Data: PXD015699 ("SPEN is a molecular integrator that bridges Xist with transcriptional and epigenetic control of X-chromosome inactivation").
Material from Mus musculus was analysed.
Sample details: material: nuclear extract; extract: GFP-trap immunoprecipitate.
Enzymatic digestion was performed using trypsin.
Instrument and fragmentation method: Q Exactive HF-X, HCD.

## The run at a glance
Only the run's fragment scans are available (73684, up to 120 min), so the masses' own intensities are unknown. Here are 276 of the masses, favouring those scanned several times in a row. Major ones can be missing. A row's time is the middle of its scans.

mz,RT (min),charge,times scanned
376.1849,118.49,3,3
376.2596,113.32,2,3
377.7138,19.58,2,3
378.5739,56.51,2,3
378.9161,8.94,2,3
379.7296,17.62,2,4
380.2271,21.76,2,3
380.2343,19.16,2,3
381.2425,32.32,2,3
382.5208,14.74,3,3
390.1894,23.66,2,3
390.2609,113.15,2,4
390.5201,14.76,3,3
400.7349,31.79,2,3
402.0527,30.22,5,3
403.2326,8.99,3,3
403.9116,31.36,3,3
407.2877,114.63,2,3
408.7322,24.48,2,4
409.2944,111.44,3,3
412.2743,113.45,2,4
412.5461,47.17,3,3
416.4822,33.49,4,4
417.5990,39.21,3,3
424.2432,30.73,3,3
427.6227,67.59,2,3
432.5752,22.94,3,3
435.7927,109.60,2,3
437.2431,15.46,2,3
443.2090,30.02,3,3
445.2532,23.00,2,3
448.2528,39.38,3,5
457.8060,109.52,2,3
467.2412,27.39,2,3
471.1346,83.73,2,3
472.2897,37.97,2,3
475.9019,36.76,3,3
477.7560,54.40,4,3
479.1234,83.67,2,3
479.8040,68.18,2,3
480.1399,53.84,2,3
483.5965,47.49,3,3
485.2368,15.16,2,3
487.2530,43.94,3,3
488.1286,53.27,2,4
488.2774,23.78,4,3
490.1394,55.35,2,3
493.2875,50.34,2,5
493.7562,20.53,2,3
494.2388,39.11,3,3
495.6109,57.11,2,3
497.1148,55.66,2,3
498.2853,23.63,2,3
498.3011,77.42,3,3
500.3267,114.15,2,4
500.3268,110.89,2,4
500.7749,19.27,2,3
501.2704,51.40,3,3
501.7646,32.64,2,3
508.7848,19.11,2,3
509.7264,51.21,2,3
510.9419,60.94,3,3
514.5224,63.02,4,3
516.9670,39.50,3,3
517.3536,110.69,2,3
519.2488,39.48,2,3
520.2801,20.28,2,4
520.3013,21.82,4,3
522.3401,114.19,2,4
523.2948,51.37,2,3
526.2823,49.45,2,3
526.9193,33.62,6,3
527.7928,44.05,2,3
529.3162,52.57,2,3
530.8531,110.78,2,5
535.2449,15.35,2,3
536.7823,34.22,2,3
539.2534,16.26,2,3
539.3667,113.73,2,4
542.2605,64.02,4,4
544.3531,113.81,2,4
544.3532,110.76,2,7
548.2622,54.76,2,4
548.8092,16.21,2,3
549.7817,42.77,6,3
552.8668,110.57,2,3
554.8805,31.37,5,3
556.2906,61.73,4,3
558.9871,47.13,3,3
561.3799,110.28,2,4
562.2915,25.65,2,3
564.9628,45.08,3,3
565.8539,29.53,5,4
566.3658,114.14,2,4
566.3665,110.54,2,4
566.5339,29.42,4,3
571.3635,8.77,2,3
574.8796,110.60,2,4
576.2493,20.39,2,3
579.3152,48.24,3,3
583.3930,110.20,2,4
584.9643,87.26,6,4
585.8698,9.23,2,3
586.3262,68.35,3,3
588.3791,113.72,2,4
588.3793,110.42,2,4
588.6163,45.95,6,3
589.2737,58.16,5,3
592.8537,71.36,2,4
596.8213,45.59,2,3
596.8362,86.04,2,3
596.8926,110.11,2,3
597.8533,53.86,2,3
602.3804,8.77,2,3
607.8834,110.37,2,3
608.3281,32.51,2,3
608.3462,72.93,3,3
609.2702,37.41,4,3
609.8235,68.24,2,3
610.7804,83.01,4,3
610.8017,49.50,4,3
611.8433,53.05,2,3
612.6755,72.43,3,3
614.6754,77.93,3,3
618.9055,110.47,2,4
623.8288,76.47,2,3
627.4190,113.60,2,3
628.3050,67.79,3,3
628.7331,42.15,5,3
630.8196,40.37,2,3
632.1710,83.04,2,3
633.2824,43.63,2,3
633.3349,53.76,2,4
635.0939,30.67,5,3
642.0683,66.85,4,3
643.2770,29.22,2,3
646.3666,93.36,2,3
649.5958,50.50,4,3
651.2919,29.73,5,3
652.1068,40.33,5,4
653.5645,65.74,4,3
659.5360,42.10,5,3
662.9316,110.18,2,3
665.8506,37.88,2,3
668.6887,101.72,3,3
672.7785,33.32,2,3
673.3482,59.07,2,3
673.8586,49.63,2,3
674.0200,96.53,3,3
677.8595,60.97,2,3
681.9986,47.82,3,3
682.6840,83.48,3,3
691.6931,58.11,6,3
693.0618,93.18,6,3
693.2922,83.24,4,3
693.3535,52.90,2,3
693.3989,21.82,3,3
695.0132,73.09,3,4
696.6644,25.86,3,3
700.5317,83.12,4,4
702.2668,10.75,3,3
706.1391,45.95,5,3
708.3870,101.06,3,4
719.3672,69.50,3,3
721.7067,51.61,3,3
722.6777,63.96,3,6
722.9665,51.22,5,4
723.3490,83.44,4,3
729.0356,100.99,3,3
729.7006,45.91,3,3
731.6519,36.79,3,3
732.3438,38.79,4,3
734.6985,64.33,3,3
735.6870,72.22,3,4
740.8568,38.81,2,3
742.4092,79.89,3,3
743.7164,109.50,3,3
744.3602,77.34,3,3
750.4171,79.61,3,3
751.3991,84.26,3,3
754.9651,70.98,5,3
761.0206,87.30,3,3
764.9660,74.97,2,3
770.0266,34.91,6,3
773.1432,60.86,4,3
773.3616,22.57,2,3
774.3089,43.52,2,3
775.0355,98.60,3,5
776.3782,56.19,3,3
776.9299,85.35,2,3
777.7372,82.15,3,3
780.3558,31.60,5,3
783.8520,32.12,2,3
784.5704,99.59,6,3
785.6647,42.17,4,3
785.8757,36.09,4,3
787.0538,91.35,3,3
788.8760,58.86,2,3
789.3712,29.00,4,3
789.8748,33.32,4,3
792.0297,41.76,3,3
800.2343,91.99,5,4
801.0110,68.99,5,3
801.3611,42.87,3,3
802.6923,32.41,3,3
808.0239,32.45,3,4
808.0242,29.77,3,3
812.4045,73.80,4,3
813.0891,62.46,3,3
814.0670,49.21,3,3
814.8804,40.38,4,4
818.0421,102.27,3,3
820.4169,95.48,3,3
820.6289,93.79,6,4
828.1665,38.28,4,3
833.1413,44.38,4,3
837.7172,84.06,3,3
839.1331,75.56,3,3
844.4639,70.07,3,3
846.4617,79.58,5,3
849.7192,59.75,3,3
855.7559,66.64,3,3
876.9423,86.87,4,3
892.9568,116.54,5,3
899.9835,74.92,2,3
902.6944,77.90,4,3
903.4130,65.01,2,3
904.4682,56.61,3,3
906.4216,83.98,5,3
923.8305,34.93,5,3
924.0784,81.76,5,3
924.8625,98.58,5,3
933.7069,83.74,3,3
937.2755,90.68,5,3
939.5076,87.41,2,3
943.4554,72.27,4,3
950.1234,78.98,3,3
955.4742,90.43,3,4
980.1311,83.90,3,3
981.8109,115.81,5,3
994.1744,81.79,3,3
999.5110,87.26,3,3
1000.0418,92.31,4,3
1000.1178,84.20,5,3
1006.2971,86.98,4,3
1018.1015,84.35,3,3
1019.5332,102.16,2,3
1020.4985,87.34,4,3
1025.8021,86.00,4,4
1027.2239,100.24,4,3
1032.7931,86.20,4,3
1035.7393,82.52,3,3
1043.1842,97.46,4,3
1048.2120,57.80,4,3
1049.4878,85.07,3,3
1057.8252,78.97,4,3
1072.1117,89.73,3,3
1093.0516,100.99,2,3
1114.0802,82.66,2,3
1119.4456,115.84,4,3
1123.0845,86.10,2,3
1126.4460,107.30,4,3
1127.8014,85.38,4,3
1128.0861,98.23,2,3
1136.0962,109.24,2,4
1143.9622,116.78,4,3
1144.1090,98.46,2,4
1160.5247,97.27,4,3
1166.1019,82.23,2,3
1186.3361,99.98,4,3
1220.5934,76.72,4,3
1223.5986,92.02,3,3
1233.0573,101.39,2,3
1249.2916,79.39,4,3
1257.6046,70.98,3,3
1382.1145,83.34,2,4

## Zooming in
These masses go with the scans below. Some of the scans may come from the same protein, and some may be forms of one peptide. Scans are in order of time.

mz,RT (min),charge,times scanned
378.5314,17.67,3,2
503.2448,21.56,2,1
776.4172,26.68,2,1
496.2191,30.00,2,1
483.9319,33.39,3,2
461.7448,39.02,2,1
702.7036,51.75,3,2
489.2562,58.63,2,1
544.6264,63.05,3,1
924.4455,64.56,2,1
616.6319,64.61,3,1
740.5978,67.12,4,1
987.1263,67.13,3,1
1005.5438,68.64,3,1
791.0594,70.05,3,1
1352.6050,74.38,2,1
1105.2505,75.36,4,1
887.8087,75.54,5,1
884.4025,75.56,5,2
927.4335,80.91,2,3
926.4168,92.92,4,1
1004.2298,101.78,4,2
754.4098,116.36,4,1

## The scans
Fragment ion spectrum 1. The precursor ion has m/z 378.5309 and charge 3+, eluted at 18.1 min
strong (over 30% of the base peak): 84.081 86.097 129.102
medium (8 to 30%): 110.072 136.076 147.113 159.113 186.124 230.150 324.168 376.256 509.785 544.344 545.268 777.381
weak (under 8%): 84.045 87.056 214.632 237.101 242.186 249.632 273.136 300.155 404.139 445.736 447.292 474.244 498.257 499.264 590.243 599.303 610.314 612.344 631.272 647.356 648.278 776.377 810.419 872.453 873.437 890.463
Identified fragments:
- 147.113: y1 +K
- 376.256: y3 +TK
- 447.292: y4 +A
- 544.344: y5 +P
- 647.356: y6 +C
- 810.419: y7 +Y
- 474.244: y8²⁺ +H
- 324.168: b3 +SVH
- 590.243: b5 +YC
- 129.102: y1-H2O
- 159.113: a2
- 404.139: internal HYC
- 84.081: imm. K-NH3
- 110.072: imm. H
- 136.076: imm. Y
Call: SVHYCPATKK - 0.99
Protein: DNA replication licensing factor MCM3 (Mcm3, P25206)

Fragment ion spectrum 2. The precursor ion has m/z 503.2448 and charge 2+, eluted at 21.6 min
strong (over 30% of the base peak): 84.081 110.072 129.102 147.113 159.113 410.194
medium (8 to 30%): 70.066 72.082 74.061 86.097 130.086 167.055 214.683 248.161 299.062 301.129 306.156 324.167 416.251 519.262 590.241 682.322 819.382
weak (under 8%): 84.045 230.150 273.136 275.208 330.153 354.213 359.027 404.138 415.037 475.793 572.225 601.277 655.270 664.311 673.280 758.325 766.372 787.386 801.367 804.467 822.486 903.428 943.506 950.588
Compared with scan 1, the neutral mass is about 128.10 Da lighter. Recurring here: that scan's b3, b5 and y1. Moved by the same mass, divided by the ion's charge: scan 1's y3 to 248.161 (y2 here), y5 to 416.251 (y4 here), y6 to 519.262 (y5 here), y7 to 682.322 (y6 here), y8²⁺ to 410.194 (y7²⁺ here).
Identified fragments:
- 147.113: y1 +K
- 248.161: y2 +T
- 416.251: y4 +PA
- 519.262: y5 +C
- 682.322: y6 +Y
- 819.382: y7 +H
- 410.194: y7²⁺
- 324.167: b3 +SVH
- 590.241: b5 +YC
- 758.325: b7 +PA
- 129.102: y1-H2O
- 130.086: y1-NH3
- 230.150: y2-H2O
- 664.311: y6-H2O
- 801.367: y7-H2O
- 306.156: b3-H2O
- 572.225: b5-H2O
- 159.113: a2
- 273.136: internal HY-CO
- 301.129: internal HY
- 404.138: internal HYC
- 70.066: imm. P
- 72.082: imm. V
- 74.061: imm. T
- 84.081: imm. K-NH3
- 110.072: imm. H
Call: SVHYCPATK - 0.99
Protein: DNA replication licensing factor MCM3 (Mcm3, P25206)

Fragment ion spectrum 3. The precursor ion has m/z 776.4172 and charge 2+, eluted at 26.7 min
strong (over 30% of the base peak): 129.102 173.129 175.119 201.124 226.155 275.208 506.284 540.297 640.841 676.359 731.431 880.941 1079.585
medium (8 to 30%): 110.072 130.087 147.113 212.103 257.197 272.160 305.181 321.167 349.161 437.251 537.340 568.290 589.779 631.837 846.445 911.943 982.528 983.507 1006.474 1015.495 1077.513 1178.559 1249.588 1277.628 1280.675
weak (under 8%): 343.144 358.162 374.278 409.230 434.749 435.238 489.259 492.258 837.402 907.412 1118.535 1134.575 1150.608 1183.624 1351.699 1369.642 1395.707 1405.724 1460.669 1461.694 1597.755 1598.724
Identified fragments:
- 147.113: y1 +K
- 275.208: y2 +K
- 374.278: y3 +V
- 537.340: y4 +Y
- 846.445: y7 +GHD
- 983.507: y8 +H
- 492.258: y8²⁺
- 1183.624: y10 +SI
- 1280.675: y11 +P
- 640.841: y11²⁺
- 676.359: y12²⁺ +A
- 201.124: b2 +SL
- 272.160: b3 +A
- 1015.495: b10
- 1178.559: b11 +Y
- 589.779: b11²⁺
- 1277.628: b12 +V
- 1405.724: b13 +K
- 129.102: y1-H2O
- 130.087: y1-NH3
- 257.197: y2-H2O
- 631.837: y11-H2O²⁺
- 173.129: a2
- 435.238: internal PSIH
- 110.072: imm. H
Call: SLAPSIHGHDYVKK - 0.99
Protein: DNA replication licensing factor MCM3 (Mcm3, P25206)
Likely interfering peptide: MPGGPKPGGGPGMGAPGGHPKPPHR (3+, m/z 776.72): y1 175.119, b4 343.144, y3 409.230, y4 506.284, b6 568.290, y6 731.431, y9 982.528, y10 1079.585, b15 1249.588, y14 1395.707, b18 1460.669

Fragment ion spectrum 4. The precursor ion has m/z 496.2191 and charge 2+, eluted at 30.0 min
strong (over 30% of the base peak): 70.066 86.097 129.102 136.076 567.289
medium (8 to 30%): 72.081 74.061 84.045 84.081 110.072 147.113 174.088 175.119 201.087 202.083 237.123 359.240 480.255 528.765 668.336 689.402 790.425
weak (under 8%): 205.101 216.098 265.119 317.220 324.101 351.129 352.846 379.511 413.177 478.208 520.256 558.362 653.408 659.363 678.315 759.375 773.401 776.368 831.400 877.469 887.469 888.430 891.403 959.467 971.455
Identified fragments:
- 175.119: y1 +R
- 480.255: y4 +GTF
- 567.289: y5 +S
- 668.336: y6 +T
- 831.400: y7 +Y
- 324.101: b3 +GCY
- 74.061: imm. T
- 136.076: imm. Y
Call: GCYTSGTFR - 0.98
Protein: DNA replication licensing factor MCM3 (Mcm3, P25206)
Likely interfering peptide: QSTNPADNYHLAR (3+, m/z 496.24): b2 216.098, y3 359.240, y5 659.363, y6 773.401, y7 888.430, y8 959.467

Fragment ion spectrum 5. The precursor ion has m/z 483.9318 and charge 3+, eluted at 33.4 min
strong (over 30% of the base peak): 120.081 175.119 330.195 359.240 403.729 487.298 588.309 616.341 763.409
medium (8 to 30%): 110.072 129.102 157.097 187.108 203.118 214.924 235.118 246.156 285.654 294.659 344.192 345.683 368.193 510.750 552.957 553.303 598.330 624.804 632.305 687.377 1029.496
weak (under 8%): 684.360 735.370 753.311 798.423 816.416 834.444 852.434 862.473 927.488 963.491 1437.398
Identified fragments:
- 175.119: y1 +R
- 246.156: y2 +A
- 359.240: y3 +L
- 487.298: y4 +Q
- 616.341: y5 +E
- 763.409: y6 +F
- 862.473: y7 +V
- 553.303: y9²⁺ +KD
- 588.309: b5
- 294.659: b5²⁺
- 687.377: b6 +V
- 344.192: b6²⁺
- 834.444: b7 +F
- 963.491: b8 +E
- 598.330: y5-H2O
- 285.654: b5-H2O²⁺
- 120.081: imm. F
Call: TRSKDVFEQLAR - 0.99
Protein: DNA replication licensing factor MCM3 (Mcm3, P25206)

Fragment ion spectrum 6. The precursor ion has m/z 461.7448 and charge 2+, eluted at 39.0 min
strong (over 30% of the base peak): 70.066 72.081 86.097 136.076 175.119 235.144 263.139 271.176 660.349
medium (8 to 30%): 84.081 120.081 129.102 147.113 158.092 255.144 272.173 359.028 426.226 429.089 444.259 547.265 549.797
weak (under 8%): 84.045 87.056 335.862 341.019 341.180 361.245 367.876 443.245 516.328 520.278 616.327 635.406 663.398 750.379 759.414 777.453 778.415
Identified fragments:
- 175.119: y1 +R
- 272.173: y2 +P
- 444.259: y4 +TA
- 547.265: y5 +C
- 660.349: y6 +L
- 759.414: y7 +V
- 263.139: b2 +YV
- 158.092: y1-NH3
- 255.144: y2-NH3
- 235.144: a2
- 70.066: imm. P
- 72.081: imm. V
- 86.097: imm. L/I
- 136.076: imm. Y
Call: YVLCTAPR - 0.99
Protein: DNA replication licensing factor MCM3 (Mcm3, P25206)

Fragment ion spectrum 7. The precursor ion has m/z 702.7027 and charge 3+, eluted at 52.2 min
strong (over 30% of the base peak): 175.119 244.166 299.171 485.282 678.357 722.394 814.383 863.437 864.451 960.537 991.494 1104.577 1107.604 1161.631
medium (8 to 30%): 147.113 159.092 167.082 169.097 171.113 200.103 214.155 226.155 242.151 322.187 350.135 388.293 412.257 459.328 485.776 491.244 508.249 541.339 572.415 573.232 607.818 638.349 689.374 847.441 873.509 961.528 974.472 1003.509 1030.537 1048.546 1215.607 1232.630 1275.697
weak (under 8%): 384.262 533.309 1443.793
Identified fragments:
- 147.113: y1 +K
- 388.293: y3 +KI
- 459.328: y4 +A
- 572.415: y5 +I
- 873.509: y8 +ADD
- 960.537: y9 +S
- 1107.604: y10 +F
- 1275.697: y12 +PA
- 638.349: y12²⁺
- 1161.631: y11-NH3
- 573.232: b5-NH3
- 814.383: b7-NH3
- 491.244: b9-H2O²⁺
Call: QMSKDIQPAFSADDIAKIK - 0.90
Protein: DNA replication licensing factor MCM3 (Mcm3, P25206)
Likely interfering peptide: VAQIQNAGLGEFR (2+, m/z 701.88): b2 171.113, y1 175.119, b3 299.171, y2 322.187, b4 412.257, y4 508.249, y6 678.357, y8 863.437, y9 991.494, y10 1104.577

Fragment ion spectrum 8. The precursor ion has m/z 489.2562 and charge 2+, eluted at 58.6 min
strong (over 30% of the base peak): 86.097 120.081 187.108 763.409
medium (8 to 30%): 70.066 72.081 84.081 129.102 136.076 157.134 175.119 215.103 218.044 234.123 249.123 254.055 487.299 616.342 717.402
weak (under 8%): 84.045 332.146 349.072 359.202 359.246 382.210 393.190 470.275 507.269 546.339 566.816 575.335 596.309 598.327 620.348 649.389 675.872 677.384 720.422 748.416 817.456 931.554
Relative to scan 5, this peptide measures about 472.28 Da lighter. Shared peaks include scan 5's y1, y4, y5 and y6. Shifted by that mass: scan 5's b6 to 215.103 (b2 here).
Identified fragments:
- 175.119: y1 +R
- 487.299: y4 +QLA
- 616.342: y5 +E
- 763.409: y6 +F
- 382.210: y6²⁺
- 215.103: b2 +DV
- 470.275: y4-NH3
- 598.327: y5-H2O
- 187.108: a2
- 72.081: imm. V
- 84.045: imm. E-H2O
- 86.097: imm. L/I
- 120.081: imm. F
Call: DVFEQLAR - 0.99
Protein: DNA replication licensing factor MCM3 (Mcm3, P25206)

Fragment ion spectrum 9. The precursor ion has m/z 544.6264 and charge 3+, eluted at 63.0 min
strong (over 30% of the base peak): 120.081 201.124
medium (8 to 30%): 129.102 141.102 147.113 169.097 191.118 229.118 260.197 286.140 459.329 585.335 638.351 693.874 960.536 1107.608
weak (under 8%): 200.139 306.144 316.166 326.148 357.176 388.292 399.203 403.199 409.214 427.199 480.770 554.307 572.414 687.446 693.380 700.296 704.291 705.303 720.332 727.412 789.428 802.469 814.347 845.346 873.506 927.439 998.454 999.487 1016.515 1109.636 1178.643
Against scan 7, the neutral mass is about 474.23 Da lighter. The peaks in common include scan 7's y1, y3, y4, y5, y8, y9, y10 and y12²⁺.
Identified fragments:
- 147.113: y1 +K
- 260.197: y2 +I
- 388.292: y3 +K
- 459.329: y4 +A
- 572.414: y5 +I
- 687.446: y6 +D
- 802.469: y7 +D
- 873.506: y8 +A
- 960.536: y9 +S
- 480.770: y9²⁺
- 1107.608: y10 +F
- 554.307: y10²⁺
- 1178.643: y11 +A
- 638.351: y12²⁺ +P
- 229.118: b2 +DI
- 357.176: b3 +Q
- 129.102: y1-H2O
- 693.380: y13-H2O²⁺
- 693.874: y13-NH3²⁺
- 201.124: a2
- 141.102: internal PA-CO
- 169.097: internal PA
- 200.139: internal AK
- 306.144: internal AFS
- 316.166: internal PAF
- 403.199: internal PAFS
- 120.081: imm. F
Call: DIQPAFSADDIAKIK - 0.99
Protein: DNA replication licensing factor MCM3 (Mcm3, P25206)

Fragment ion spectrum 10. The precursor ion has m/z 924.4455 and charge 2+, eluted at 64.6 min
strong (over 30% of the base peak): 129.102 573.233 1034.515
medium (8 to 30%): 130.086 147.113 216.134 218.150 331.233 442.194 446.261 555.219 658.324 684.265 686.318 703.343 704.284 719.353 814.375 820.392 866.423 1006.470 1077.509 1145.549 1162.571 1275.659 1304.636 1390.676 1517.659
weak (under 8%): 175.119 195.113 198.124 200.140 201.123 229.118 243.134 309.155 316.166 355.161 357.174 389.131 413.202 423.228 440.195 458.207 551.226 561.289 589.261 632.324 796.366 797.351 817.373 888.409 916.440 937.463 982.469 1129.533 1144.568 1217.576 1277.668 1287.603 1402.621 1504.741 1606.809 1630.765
Identified fragments:
- 147.113: y1 +K
- 218.150: y2 +A
- 331.233: y3 +I
- 446.261: y4 +D
- 561.289: y5 +D
- 632.324: y6 +A
- 719.353: y7 +S
- 866.423: y8 +F
- 937.463: y9 +A
- 1034.515: y10 +P
- 1162.571: y11 +Q
- 1275.659: y12 +I
- 1390.676: y13 +D
- 458.207: b4
- 573.233: b5 +D
- 686.318: b6 +I
- 814.375: b7 +Q
- 982.469: b9 +PA
- 1129.533: b10 +F
- 1287.603: b12 +SA
- 1402.621: b13 +D
- 1517.659: b14 +D
- 129.102: y1-H2O
- 130.086: y1-NH3
- 200.140: y2-H2O
- 201.123: y2-NH3
- 1144.568: y11-H2O
- 1145.549: y11-NH3
- 440.195: b4-H2O
- 555.219: b5-H2O
- 796.366: b7-H2O
- 797.351: b7-NH3
- 658.324: a6
- 198.124: internal SK-H2O
- 216.134: internal SK
- 229.118: internal DI
- 316.166: internal PAF
- 389.131: internal SADD
- 589.261: internal PAFSAD
Call: [Gln->pyro-Glu]-QMSKDIQPAFSADDIAK - 0.99
Protein: DNA replication licensing factor MCM3 (Mcm3, P25206)

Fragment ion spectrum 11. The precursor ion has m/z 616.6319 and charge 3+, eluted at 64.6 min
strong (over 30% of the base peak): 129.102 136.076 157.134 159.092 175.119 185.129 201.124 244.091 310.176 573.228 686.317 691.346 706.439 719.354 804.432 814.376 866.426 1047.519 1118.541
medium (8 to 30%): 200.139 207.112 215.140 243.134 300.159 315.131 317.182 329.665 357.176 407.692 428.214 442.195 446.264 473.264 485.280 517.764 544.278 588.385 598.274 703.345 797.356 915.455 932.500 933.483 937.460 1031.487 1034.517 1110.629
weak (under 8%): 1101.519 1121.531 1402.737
The same neutral mass as scan 10, at another charge and at about the same time. Recurring here: that scan's b5, b6, b7, y4, y7, y8, y9 and y10.
Identified fragments:
- 446.264: y4
- 719.354: y7 +SAD
- 866.426: y8 +F
- 937.460: y9 +A
- 1034.517: y10 +P
- 517.764: y10²⁺
- 573.228: b5
- 686.317: b6 +I
- 814.376: b7 +Q
- 407.692: b7²⁺
- 129.102: y1-H2O
- 200.139: y2-H2O
- 201.124: y2-NH3
- 797.356: b7-NH3
- 357.176: internal DIQ
Call: [Gln->pyro-Glu]-QMSKDIQPAFSADDIAK - 0.90
Protein: DNA replication licensing factor MCM3 (Mcm3, P25206)
Likely interfering peptide: LADQIFAYYK (2+, m/z 616.32): b2 185.129, y2 310.176, b4 428.214, y4 544.278, y5 691.346, y6 804.432, y8 1047.519

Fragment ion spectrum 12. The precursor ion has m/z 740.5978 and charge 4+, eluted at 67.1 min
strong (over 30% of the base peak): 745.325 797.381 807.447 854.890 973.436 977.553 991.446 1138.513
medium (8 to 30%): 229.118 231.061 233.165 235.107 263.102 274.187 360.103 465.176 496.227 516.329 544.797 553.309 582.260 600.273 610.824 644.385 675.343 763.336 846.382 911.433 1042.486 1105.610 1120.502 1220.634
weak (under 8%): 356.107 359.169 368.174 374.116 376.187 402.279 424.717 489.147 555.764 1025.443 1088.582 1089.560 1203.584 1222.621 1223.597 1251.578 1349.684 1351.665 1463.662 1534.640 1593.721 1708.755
Identified fragments:
- 274.187: y2 +VR
- 402.279: y3 +K
- 516.329: y4 +N
- 644.385: y5 +Q
- 807.447: y6 +Y
- 977.553: y8 +GI
- 1105.610: y9 +Q
- 553.309: y9²⁺
- 1220.634: y10 +D
- 610.824: y10²⁺
- 1349.684: y11 +E
- 675.343: y11²⁺
- 797.381: y13²⁺ +DE
- 854.890: y14²⁺ +D
- 911.433: y15²⁺ +L
- 1042.486: y17²⁺ +DF
- 600.273: b5
- 763.336: b6 +Y
- 991.446: b8 +LD
- 496.227: b8²⁺
- 1138.513: b9 +F
- 1088.582: y9-NH3
- 544.797: y9-NH3²⁺
- 846.382: y14-NH3²⁺
- 582.260: b5-H2O
- 745.325: b6-H2O
- 973.436: b8-H2O
- 1120.502: b9-H2O
- 229.118: internal LD
- 231.061: internal DD
- 235.107: internal DF-CO
- 263.102: internal DF
- 356.107: internal DEE-H2O
- 360.103: internal DDE
- 374.116: internal DEE
- 376.187: internal LDF
- 489.147: internal DDEE
Call: EAQRDYLDFLDDEEDQGIYQNKVR - 0.99
Protein: DNA replication licensing factor MCM3 (Mcm3, P25206)

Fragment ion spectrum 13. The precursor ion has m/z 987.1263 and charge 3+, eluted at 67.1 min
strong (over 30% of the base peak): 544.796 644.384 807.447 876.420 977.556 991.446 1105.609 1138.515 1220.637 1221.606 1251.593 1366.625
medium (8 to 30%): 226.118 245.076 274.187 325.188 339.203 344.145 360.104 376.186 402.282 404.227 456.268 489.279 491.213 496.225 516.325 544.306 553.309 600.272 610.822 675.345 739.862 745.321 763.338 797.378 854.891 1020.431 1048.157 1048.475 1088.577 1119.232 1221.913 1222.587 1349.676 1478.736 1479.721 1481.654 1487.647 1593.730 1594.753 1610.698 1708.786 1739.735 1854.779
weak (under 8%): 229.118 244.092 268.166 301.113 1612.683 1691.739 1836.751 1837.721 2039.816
Same neutral mass as scan 12, at another charge and at about the same time. Shared peaks include that scan's y9, y9²⁺, y10, y10²⁺, y11, y11²⁺, y13²⁺ and y14²⁺.
Identified fragments:
- 274.187: y2 +VR
- 402.282: y3 +K
- 516.325: y4 +N
- 644.384: y5 +Q
- 807.447: y6 +Y
- 404.227: y6²⁺
- 977.556: y8 +GI
- 489.279: y8²⁺
- 1105.609: y9 +Q
- 553.309: y9²⁺
- 1220.637: y10 +D
- 610.822: y10²⁺
- 1349.676: y11 +E
- 675.345: y11²⁺
- 739.862: y12²⁺ +E
- 797.378: y13²⁺ +D
- 1708.786: y14 +D
- 854.891: y14²⁺
- 600.272: b5
- 763.338: b6 +Y
- 876.420: b7 +L
- 991.446: b8 +D
- 496.225: b8²⁺
- 1138.515: b9 +F
- 1251.593: b10 +L
- 1366.625: b11 +D
- 1481.654: b12 +D
- 1610.698: b13 +E
- 1739.735: b14 +E
- 1854.779: b15 +D
- 1020.431: b17²⁺ +QG
- 1088.577: y9-NH3
- 544.796: y9-NH3²⁺
- 1691.739: y14-NH3
- 745.321: b6-H2O
- 1836.751: b15-H2O
- 229.118: internal LD
- 244.092: internal DQ
- 245.076: internal DE
- 301.113: internal DQG
- 344.145: internal LDD
- 360.104: internal DDE
- 376.186: internal LDF
- 491.213: internal DFLD
Call: EAQRDYLDFLDDEEDQGIYQNKVR - 0.99
Protein: DNA replication licensing factor MCM3 (Mcm3, P25206)

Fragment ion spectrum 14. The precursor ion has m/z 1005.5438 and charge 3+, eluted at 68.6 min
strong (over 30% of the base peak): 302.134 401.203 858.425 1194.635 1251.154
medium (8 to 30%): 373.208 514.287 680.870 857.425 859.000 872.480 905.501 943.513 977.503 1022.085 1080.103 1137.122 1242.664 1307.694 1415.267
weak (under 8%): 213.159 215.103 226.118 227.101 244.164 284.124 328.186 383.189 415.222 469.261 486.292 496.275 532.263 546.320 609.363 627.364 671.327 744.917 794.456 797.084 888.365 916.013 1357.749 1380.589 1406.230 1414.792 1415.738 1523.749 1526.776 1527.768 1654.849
Identified fragments:
- 546.320: y9²⁺
- 680.870: y12²⁺ +PGD
- 744.917: y13²⁺ +K
- 794.456: y14²⁺ +V
- 916.013: y16²⁺ +DK
- 1022.085: y18²⁺ +LV
- 1137.122: y20²⁺ +DD
- 1194.635: y21²⁺ +D
- 1251.154: y22²⁺ +L
- 1307.694: y23²⁺ +I
- 943.513: y25³⁺ +DV
- 302.134: b3 +SVD
- 401.203: b4 +V
- 514.287: b5 +I
- 627.364: b6 +L
- 857.425: b8 +DD
- 1526.776: b14
- 1242.664: y22-NH3²⁺
- 1406.230: y25-NH3²⁺
- 284.124: b3-H2O
- 383.189: b4-H2O
- 496.275: b5-H2O
- 609.363: b6-H2O
- 373.208: a4
- 486.292: a5
- 213.159: internal VI
- 215.103: internal VD
- 328.186: internal DVI
- 1527.768: b14 iso1
Call: SVDVILDDDLVDKVKPGDRIQVVGTYR - 0.90
Protein: DNA replication licensing factor MCM3 (Mcm3, P25206)

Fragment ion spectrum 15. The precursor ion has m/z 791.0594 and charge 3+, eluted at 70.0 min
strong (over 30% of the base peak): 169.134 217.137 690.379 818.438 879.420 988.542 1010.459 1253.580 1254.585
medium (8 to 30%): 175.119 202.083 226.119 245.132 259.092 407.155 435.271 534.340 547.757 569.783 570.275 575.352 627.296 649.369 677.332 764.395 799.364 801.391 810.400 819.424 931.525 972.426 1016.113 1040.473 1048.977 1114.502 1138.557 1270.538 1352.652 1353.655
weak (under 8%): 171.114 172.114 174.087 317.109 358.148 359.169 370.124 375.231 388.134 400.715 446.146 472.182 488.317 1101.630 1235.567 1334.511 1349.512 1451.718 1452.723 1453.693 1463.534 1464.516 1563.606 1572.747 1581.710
Identified fragments:
- 175.119: y1 +R
- 375.231: y3 +LS
- 488.317: y4 +L
- 575.352: y5 +S
- 690.379: y6 +D
- 818.438: y7 +Q
- 931.525: y8 +L
- 988.542: y9 +G
- 1101.630: y10 +I
- 407.155: b3 +YDQ
- 799.364: b6 +YKT
- 1270.538: b10
- 400.715: y7-H2O²⁺
Call: YDQYKTPMENIGLQDSLLSR - 0.99
Protein: DNA replication licensing factor MCM3 (Mcm3, P25206)

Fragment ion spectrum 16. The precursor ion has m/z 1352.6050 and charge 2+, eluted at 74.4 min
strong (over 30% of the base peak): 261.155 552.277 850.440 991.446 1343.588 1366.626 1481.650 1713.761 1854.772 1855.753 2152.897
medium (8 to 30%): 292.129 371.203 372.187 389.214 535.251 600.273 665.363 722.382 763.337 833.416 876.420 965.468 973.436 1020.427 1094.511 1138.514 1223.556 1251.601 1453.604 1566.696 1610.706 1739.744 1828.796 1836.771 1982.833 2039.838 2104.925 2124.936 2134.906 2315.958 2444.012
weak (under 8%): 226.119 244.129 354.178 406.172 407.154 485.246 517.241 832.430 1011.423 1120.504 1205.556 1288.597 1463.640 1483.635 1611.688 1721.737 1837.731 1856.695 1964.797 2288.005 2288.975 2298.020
Against scan 13, the neutral mass is about 255.16 Da lighter. The peaks in common include that scan's b9, b10, b11, b12, b13, b14, b15 and b17²⁺. Shifted by that mass: that scan's y5 to 389.214 (y3 here), y6 to 552.277 (y4 here), y8 to 722.382 (y6 here), y9 to 850.440 (y7 here), y10 to 965.468 (y8 here).
Identified fragments:
- 261.155: y2 +NK
- 389.214: y3 +Q
- 552.277: y4 +Y
- 665.363: y5 +I
- 722.382: y6 +G
- 850.440: y7 +Q
- 965.468: y8 +D
- 1094.511: y9 +E
- 1223.556: y10 +E
- 1453.604: y12 +DD
- 1566.696: y13 +L
- 1713.761: y14 +F
- 1828.796: y15 +D
- 2104.925: y17 +YL
- 485.246: b4
- 600.273: b5 +D
- 763.337: b6 +Y
- 876.420: b7 +L
- 991.446: b8 +D
- 1138.514: b9 +F
- 1251.601: b10 +L
- 1366.626: b11 +D
- 1481.650: b12 +D
- 1610.706: b13 +E
- 1739.744: b14 +E
- 1854.772: b15 +D
- 1982.833: b16 +Q
- 2039.838: b17 +G
- 1020.427: b17²⁺
- 244.129: y2-NH3
- 371.203: y3-H2O
- 372.187: y3-NH3
- 535.251: y4-NH3
- 833.416: y7-NH3
- 973.436: b8-H2O
- 1120.504: b9-H2O
- 1463.640: b12-H2O
- 1721.737: b14-H2O
- 1836.771: b15-H2O
- 1837.731: b15-NH3
- 1964.797: b16-H2O
- 1011.423: b17-H2O²⁺
- 2134.906: b18-H2O
- 1343.588: precursor-H2O²⁺
- 292.129: internal YQ
- 406.172: internal YQN
Call: EAQRDYLDFLDDEEDQGIYQNK - 0.99
Protein: DNA replication licensing factor MCM3 (Mcm3, P25206)

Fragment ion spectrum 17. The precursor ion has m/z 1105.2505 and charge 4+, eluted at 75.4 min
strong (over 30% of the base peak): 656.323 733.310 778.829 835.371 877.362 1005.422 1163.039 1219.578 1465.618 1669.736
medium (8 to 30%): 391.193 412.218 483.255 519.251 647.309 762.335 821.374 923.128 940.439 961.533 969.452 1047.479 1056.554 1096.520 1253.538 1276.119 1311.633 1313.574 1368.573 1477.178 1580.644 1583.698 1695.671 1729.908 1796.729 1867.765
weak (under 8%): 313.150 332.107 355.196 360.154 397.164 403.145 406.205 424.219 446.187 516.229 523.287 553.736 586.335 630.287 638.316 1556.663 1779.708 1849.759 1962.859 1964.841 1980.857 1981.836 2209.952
Identified fragments:
- 391.193: y3 +DTR
- 519.251: y4 +Q
- 647.309: y5 +Q
- 762.335: y6 +D
- 877.362: y7 +D
- 1005.422: y8 +Q
- 553.736: y9²⁺ +T
- 1253.538: y10 +F
- 1368.573: y11 +D
- 1465.618: y12 +P
- 733.310: y12²⁺
- 1580.644: y13 +D
- 1695.671: y14 +D
- 1796.729: y15 +T
- 1867.765: y16 +A
- 1980.857: y17 +L
- 1047.479: y18²⁺ +I
- 397.164: b3 +MHQ
- 1313.574: b11
- 1556.663: b14 +GDA
- 778.829: b14²⁺
- 1669.736: b15 +L
- 835.371: b15²⁺
- 940.439: b17²⁺ +PL
- 1163.039: b22²⁺
- 1219.578: b23²⁺ +I
- 1276.119: b24²⁺ +L
- 1311.633: b25²⁺ +A
- 1477.178: b28²⁺ +TDD
- 630.287: y5-NH3
- 1779.708: y15-NH3
- 1849.759: y16-H2O
- 1096.520: b21-H2O²⁺
- 332.107: internal TDD
- 355.196: internal PLGS
- 360.154: internal PDF
- 403.145: internal ATDD
Call: MHQYRAPGEQDGDALPLGSSVDILATDDPDFTQDDQQDTR - 0.99
Protein: DNA replication licensing factor MCM3 (Mcm3, P25206)

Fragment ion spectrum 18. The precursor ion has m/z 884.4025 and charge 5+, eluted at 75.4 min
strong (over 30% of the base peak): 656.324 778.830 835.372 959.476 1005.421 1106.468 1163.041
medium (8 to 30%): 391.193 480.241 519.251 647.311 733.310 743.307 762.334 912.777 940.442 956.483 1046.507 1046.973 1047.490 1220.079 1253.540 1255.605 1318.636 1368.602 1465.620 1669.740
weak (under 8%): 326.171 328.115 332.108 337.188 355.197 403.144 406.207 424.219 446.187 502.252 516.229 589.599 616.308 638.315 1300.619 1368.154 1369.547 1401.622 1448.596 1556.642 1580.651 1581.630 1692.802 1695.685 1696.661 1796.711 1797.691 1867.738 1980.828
Same neutral mass as scan 17, at another charge and at about the same time. Recurring here: scan 17's y10, y12, y12²⁺, y13, y14, y15, y16 and y17.
Identified fragments:
- 391.193: y3 +DTR
- 519.251: y4 +Q
- 647.311: y5 +Q
- 762.334: y6 +D
- 1005.421: y8 +QD
- 1106.468: y9 +T
- 1253.540: y10 +F
- 1465.620: y12 +PD
- 733.310: y12²⁺
- 1580.651: y13 +D
- 1695.685: y14 +D
- 1796.711: y15 +T
- 1867.738: y16 +A
- 1980.828: y17 +L
- 743.307: b13²⁺
- 1556.642: b14 +A
- 778.830: b14²⁺
- 1669.740: b15 +L
- 835.372: b15²⁺
- 589.599: b16³⁺ +P
- 940.442: b17²⁺ +L
- 1163.041: b22²⁺
- 1448.596: y12-NH3
- 1046.973: b20-H2O²⁺
- 328.115: internal DDP
- 332.108: internal TDD
- 355.197: internal PLGS
- 403.144: internal ATDD
Call: MHQYRAPGEQDGDALPLGSSVDILATDDPDFTQDDQQDTR - 0.90
Protein: DNA replication licensing factor MCM3 (Mcm3, P25206)

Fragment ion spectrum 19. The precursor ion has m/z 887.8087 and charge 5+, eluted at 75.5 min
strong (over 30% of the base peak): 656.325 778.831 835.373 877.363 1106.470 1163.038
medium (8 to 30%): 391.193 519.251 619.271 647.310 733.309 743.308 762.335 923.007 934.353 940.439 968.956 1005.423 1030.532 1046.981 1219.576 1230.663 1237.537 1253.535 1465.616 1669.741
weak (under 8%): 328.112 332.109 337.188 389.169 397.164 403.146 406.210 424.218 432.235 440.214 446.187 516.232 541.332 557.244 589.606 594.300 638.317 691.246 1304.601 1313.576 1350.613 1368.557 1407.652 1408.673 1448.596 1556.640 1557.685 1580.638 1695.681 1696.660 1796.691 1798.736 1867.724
Identified fragments:
- 391.193: y3 +DTR
- 519.251: y4 +Q
- 647.310: y5 +Q
- 762.335: y6 +D
- 877.363: y7 +D
- 1005.423: y8 +Q
- 1106.470: y9 +T
- 1253.535: y10 +F
- 1368.557: y11 +D
- 1465.616: y12 +P
- 733.309: y12²⁺
- 1580.638: y13 +D
- 1695.681: y14 +D
- 1796.691: y15 +T
- 1867.724: y16 +A
- 397.164: b3 +MHQ
- 1313.576: b11
- 743.308: b13²⁺ +GD
- 1556.640: b14 +A
- 778.831: b14²⁺
- 1669.741: b15 +L
- 835.373: b15²⁺
- 557.244: b15³⁺
- 1448.596: y12-NH3
- 328.112: internal DDP
- 332.109: internal TDD
- 389.169: internal SSVD
- 403.146: internal ATDD
Call: MHQYRAPGEQDGDALP[Oxidation]LGSSVDILATDDPDFTQDDQQDTR picked at isotope +1 - 0.90
Protein: DNA replication licensing factor MCM3 (Mcm3, P25206)

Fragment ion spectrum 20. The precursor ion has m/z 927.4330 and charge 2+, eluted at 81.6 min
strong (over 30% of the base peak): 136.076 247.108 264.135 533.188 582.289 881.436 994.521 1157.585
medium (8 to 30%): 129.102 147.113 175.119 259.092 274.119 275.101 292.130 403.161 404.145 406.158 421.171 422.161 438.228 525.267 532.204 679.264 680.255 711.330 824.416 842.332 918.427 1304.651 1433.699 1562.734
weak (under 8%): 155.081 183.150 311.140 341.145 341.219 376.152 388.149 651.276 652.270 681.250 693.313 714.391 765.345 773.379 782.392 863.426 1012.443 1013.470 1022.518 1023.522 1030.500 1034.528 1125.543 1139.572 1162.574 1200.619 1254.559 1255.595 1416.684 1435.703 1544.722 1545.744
Identified fragments:
- 147.113: y1 +K
- 525.267: y5
- 582.289: y6 +G
- 711.330: y7 +E
- 824.416: y8 +L
- 881.436: y9 +G
- 994.521: y10 +I
- 1157.585: y11 +Y
- 1304.651: y12 +F
- 1433.699: y13 +E
- 1562.734: y14 +E
- 292.130: b2 +QY
- 421.171: b3 +E
- 129.102: y1-H2O
- 863.426: y9-H2O
- 1139.572: y11-H2O
- 1544.722: y14-H2O
- 274.119: b2-H2O
- 275.101: b2-NH3
- 403.161: b3-H2O
- 404.145: b3-NH3
- 532.204: b4-H2O
- 533.188: b4-NH3
- 680.255: b5-NH3
- 842.332: b6-H2O
- 1012.443: b8-H2O
- 1254.559: b10-H2O
- 264.135: a2
- 918.427: precursor-H2O²⁺
- 259.092: internal EE
- 311.140: internal FY
- 388.149: internal EEF-H2O
- 406.158: internal EEF
- 136.076: imm. Y
Call: QYEEFYIGLEGSFGSK - 0.99
Protein: DNA replication licensing factor MCM3 (Mcm3, P25206)

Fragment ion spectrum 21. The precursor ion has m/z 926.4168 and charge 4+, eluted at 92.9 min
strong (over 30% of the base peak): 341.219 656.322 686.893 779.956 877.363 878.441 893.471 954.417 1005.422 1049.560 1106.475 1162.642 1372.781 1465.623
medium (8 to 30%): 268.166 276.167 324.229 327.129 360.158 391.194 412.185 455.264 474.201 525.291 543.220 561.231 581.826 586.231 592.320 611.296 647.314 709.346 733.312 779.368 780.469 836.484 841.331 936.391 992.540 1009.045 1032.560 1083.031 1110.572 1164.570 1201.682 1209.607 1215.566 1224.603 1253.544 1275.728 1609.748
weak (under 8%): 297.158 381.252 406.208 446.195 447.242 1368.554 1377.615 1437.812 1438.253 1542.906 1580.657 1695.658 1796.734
Against scan 17, this peptide measures about 715.33 Da lighter. Shared peaks include scan 17's y8, y10, y11, y12, y12²⁺, y13, y14 and y15. Shifted by that mass: scan 17's b14 to 841.331 (b9 here), b15 to 954.417 (b10 here).
Identified fragments:
- 276.167: y2 +TR
- 391.194: y3 +D
- 647.314: y5 +QQ
- 877.363: y7 +DD
- 1005.422: y8 +Q
- 1106.475: y9 +T
- 1253.544: y10 +F
- 1368.554: y11 +D
- 1465.623: y12 +P
- 733.312: y12²⁺
- 1580.657: y13 +D
- 1695.658: y14 +D
- 1796.734: y15 +T
- 841.331: b9
- 954.417: b10 +L
- 1164.570: b12 +PL
- 1609.748: b17
- 936.391: b10-H2O
- 1377.615: b15-H2O
- 268.166: internal PLG
- 324.229: internal LPL
- 360.158: internal PDF
- 381.252: internal LPLG
- 412.185: internal PGEQ
Call: APGEQDGDALPLGSSVDILATDDPDFTQDDQQDTR - 0.90
Protein: DNA replication licensing factor MCM3 (Mcm3, P25206)

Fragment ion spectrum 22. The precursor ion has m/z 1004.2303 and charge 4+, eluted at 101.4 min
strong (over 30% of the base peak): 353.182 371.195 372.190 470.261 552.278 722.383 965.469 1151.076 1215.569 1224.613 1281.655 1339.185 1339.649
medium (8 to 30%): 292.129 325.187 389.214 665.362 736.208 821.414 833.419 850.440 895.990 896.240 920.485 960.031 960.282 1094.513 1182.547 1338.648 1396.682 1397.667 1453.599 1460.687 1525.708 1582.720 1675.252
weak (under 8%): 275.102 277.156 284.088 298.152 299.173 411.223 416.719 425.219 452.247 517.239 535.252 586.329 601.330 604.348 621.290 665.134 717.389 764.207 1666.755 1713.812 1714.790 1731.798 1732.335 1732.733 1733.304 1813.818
Compared with scan 16, the neutral mass is about 1309.70 Da heavier. Recurring here: that scan's y3, y4, y5, y6, y7, y8, y9 and y12. Shifted by that mass, divided by the ion's charge: scan 16's b17²⁺ to 1675.252 (b29²⁺ here).
Identified fragments:
- 389.214: y3 +QNK
- 552.278: y4 +Y
- 665.362: y5 +I
- 722.383: y6 +G
- 850.440: y7 +Q
- 965.469: y8 +D
- 1094.513: y9 +E
- 1453.599: y12 +DDE
- 371.195: b4
- 470.261: b5 +V
- 1151.076: b20²⁺
- 1224.613: b21²⁺ +F
- 1338.648: b23²⁺ +LD
- 1460.687: b25²⁺ +DE
- 1582.720: b27²⁺ +ED
- 1675.252: b29²⁺ +QG
- 1731.798: b30²⁺ +I
- 372.190: y3-NH3
- 535.252: y4-NH3
- 833.419: y7-NH3
- 1813.818: y30-NH3²⁺
- 353.182: b4-H2O
- 452.247: b5-H2O
- 1666.755: b29-NH3²⁺
- 277.156: internal YL
- 292.129: internal YQ
- 299.173: internal QGI
Call: [Acetyl]-AGTVVLDDVELREAQRDYLDFLDDEEDQGIYQNK - 0.90
Protein: DNA replication licensing factor MCM3 (Mcm3, P25206)

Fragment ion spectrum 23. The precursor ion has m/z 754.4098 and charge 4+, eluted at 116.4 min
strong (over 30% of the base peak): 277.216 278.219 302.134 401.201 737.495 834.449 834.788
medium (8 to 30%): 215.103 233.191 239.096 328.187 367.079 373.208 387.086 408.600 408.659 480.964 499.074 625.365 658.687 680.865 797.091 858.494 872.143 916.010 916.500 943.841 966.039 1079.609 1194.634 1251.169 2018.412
The same neutral mass as scan 14, at another charge, but 48 min later. Recurring here: that scan's b3, b4, y12²⁺, y16²⁺, y21²⁺ and y22²⁺.
Identified fragments:
- 680.865: y12²⁺
- 858.494: y15²⁺ +KVK
- 916.010: y16²⁺ +D
- 1079.609: y19²⁺ +DLV
- 1194.634: y21²⁺ +DD
- 1251.169: y22²⁺ +L
- 834.449: y22³⁺
- 872.143: y23³⁺ +I
- 302.134: b3 +SVD
- 401.201: b4 +V
- 373.208: a4
- 215.103: internal VD
- 328.187: internal DVI
- 834.788: y22³⁺ iso1
Call: SVDVILDDDLVDKVKPGDRIQVVGTYR - 0.90
Protein: DNA replication licensing factor MCM3 (Mcm3, P25206)

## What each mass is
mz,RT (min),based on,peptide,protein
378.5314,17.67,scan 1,SVHYCPATKK,Mcm3
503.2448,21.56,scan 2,SVHYCPATK,Mcm3
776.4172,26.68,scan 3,SLAPSIHGHDYVKK,Mcm3
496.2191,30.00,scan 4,GCYTSGTFR,Mcm3
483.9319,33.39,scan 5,TRSKDVFEQLAR,Mcm3
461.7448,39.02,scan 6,YVLCTAPR,Mcm3
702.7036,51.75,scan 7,QMSKDIQPAFSADDIAKIK,Mcm3
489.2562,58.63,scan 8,DVFEQLAR,Mcm3
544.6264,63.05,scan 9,DIQPAFSADDIAKIK,Mcm3
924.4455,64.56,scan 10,[Gln->pyro-Glu]-QMSKDIQPAFSADDIAK,Mcm3
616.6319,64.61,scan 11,[Gln->pyro-Glu]-QMSKDIQPAFSADDIAK,Mcm3
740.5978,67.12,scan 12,EAQRDYLDFLDDEEDQGIYQNKVR,Mcm3
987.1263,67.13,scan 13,EAQRDYLDFLDDEEDQGIYQNKVR,Mcm3
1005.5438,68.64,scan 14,SVDVILDDDLVDKVKPGDRIQVVGTYR,Mcm3
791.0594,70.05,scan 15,YDQYKTPMENIGLQDSLLSR,Mcm3
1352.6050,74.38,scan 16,EAQRDYLDFLDDEEDQGIYQNK,Mcm3
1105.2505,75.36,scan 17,MHQYRAPGEQDGDALPLGSSVDILATDDPDFTQDDQQDTR,Mcm3
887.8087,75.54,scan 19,MHQYRAPGEQDGDALP[Oxidation]LGSSVDILATDDPDFTQDDQQDTR picked at isotope +1,Mcm3
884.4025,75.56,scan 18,MHQYRAPGEQDGDALPLGSSVDILATDDPDFTQDDQQDTR,Mcm3
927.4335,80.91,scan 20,QYEEFYIGLEGSFGSK,Mcm3
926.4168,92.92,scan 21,APGEQDGDALPLGSSVDILATDDPDFTQDDQQDTR,Mcm3
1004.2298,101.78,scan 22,[Acetyl]-AGTVVLDDVELREAQRDYLDFLDDEEDQGIYQNK,Mcm3
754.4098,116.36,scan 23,SVDVILDDDLVDKVKPGDRIQVVGTYR,Mcm3

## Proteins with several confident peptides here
- Scans 1, 2, 3, 4, 5, 6, 7, 8, 9, 10, 11, 12, 13, 14, 15, 16, 17, 18, 19, 20, 21, 22 and 23: 18 peptides of DNA replication licensing factor MCM3 (Mcm3, P25206). These scans cover residues 2-37, 94-109, 144-153, 216-242, 249-257, 267-285, 290-315, 357-364, 459-478 and 504-543 of its 812 residues.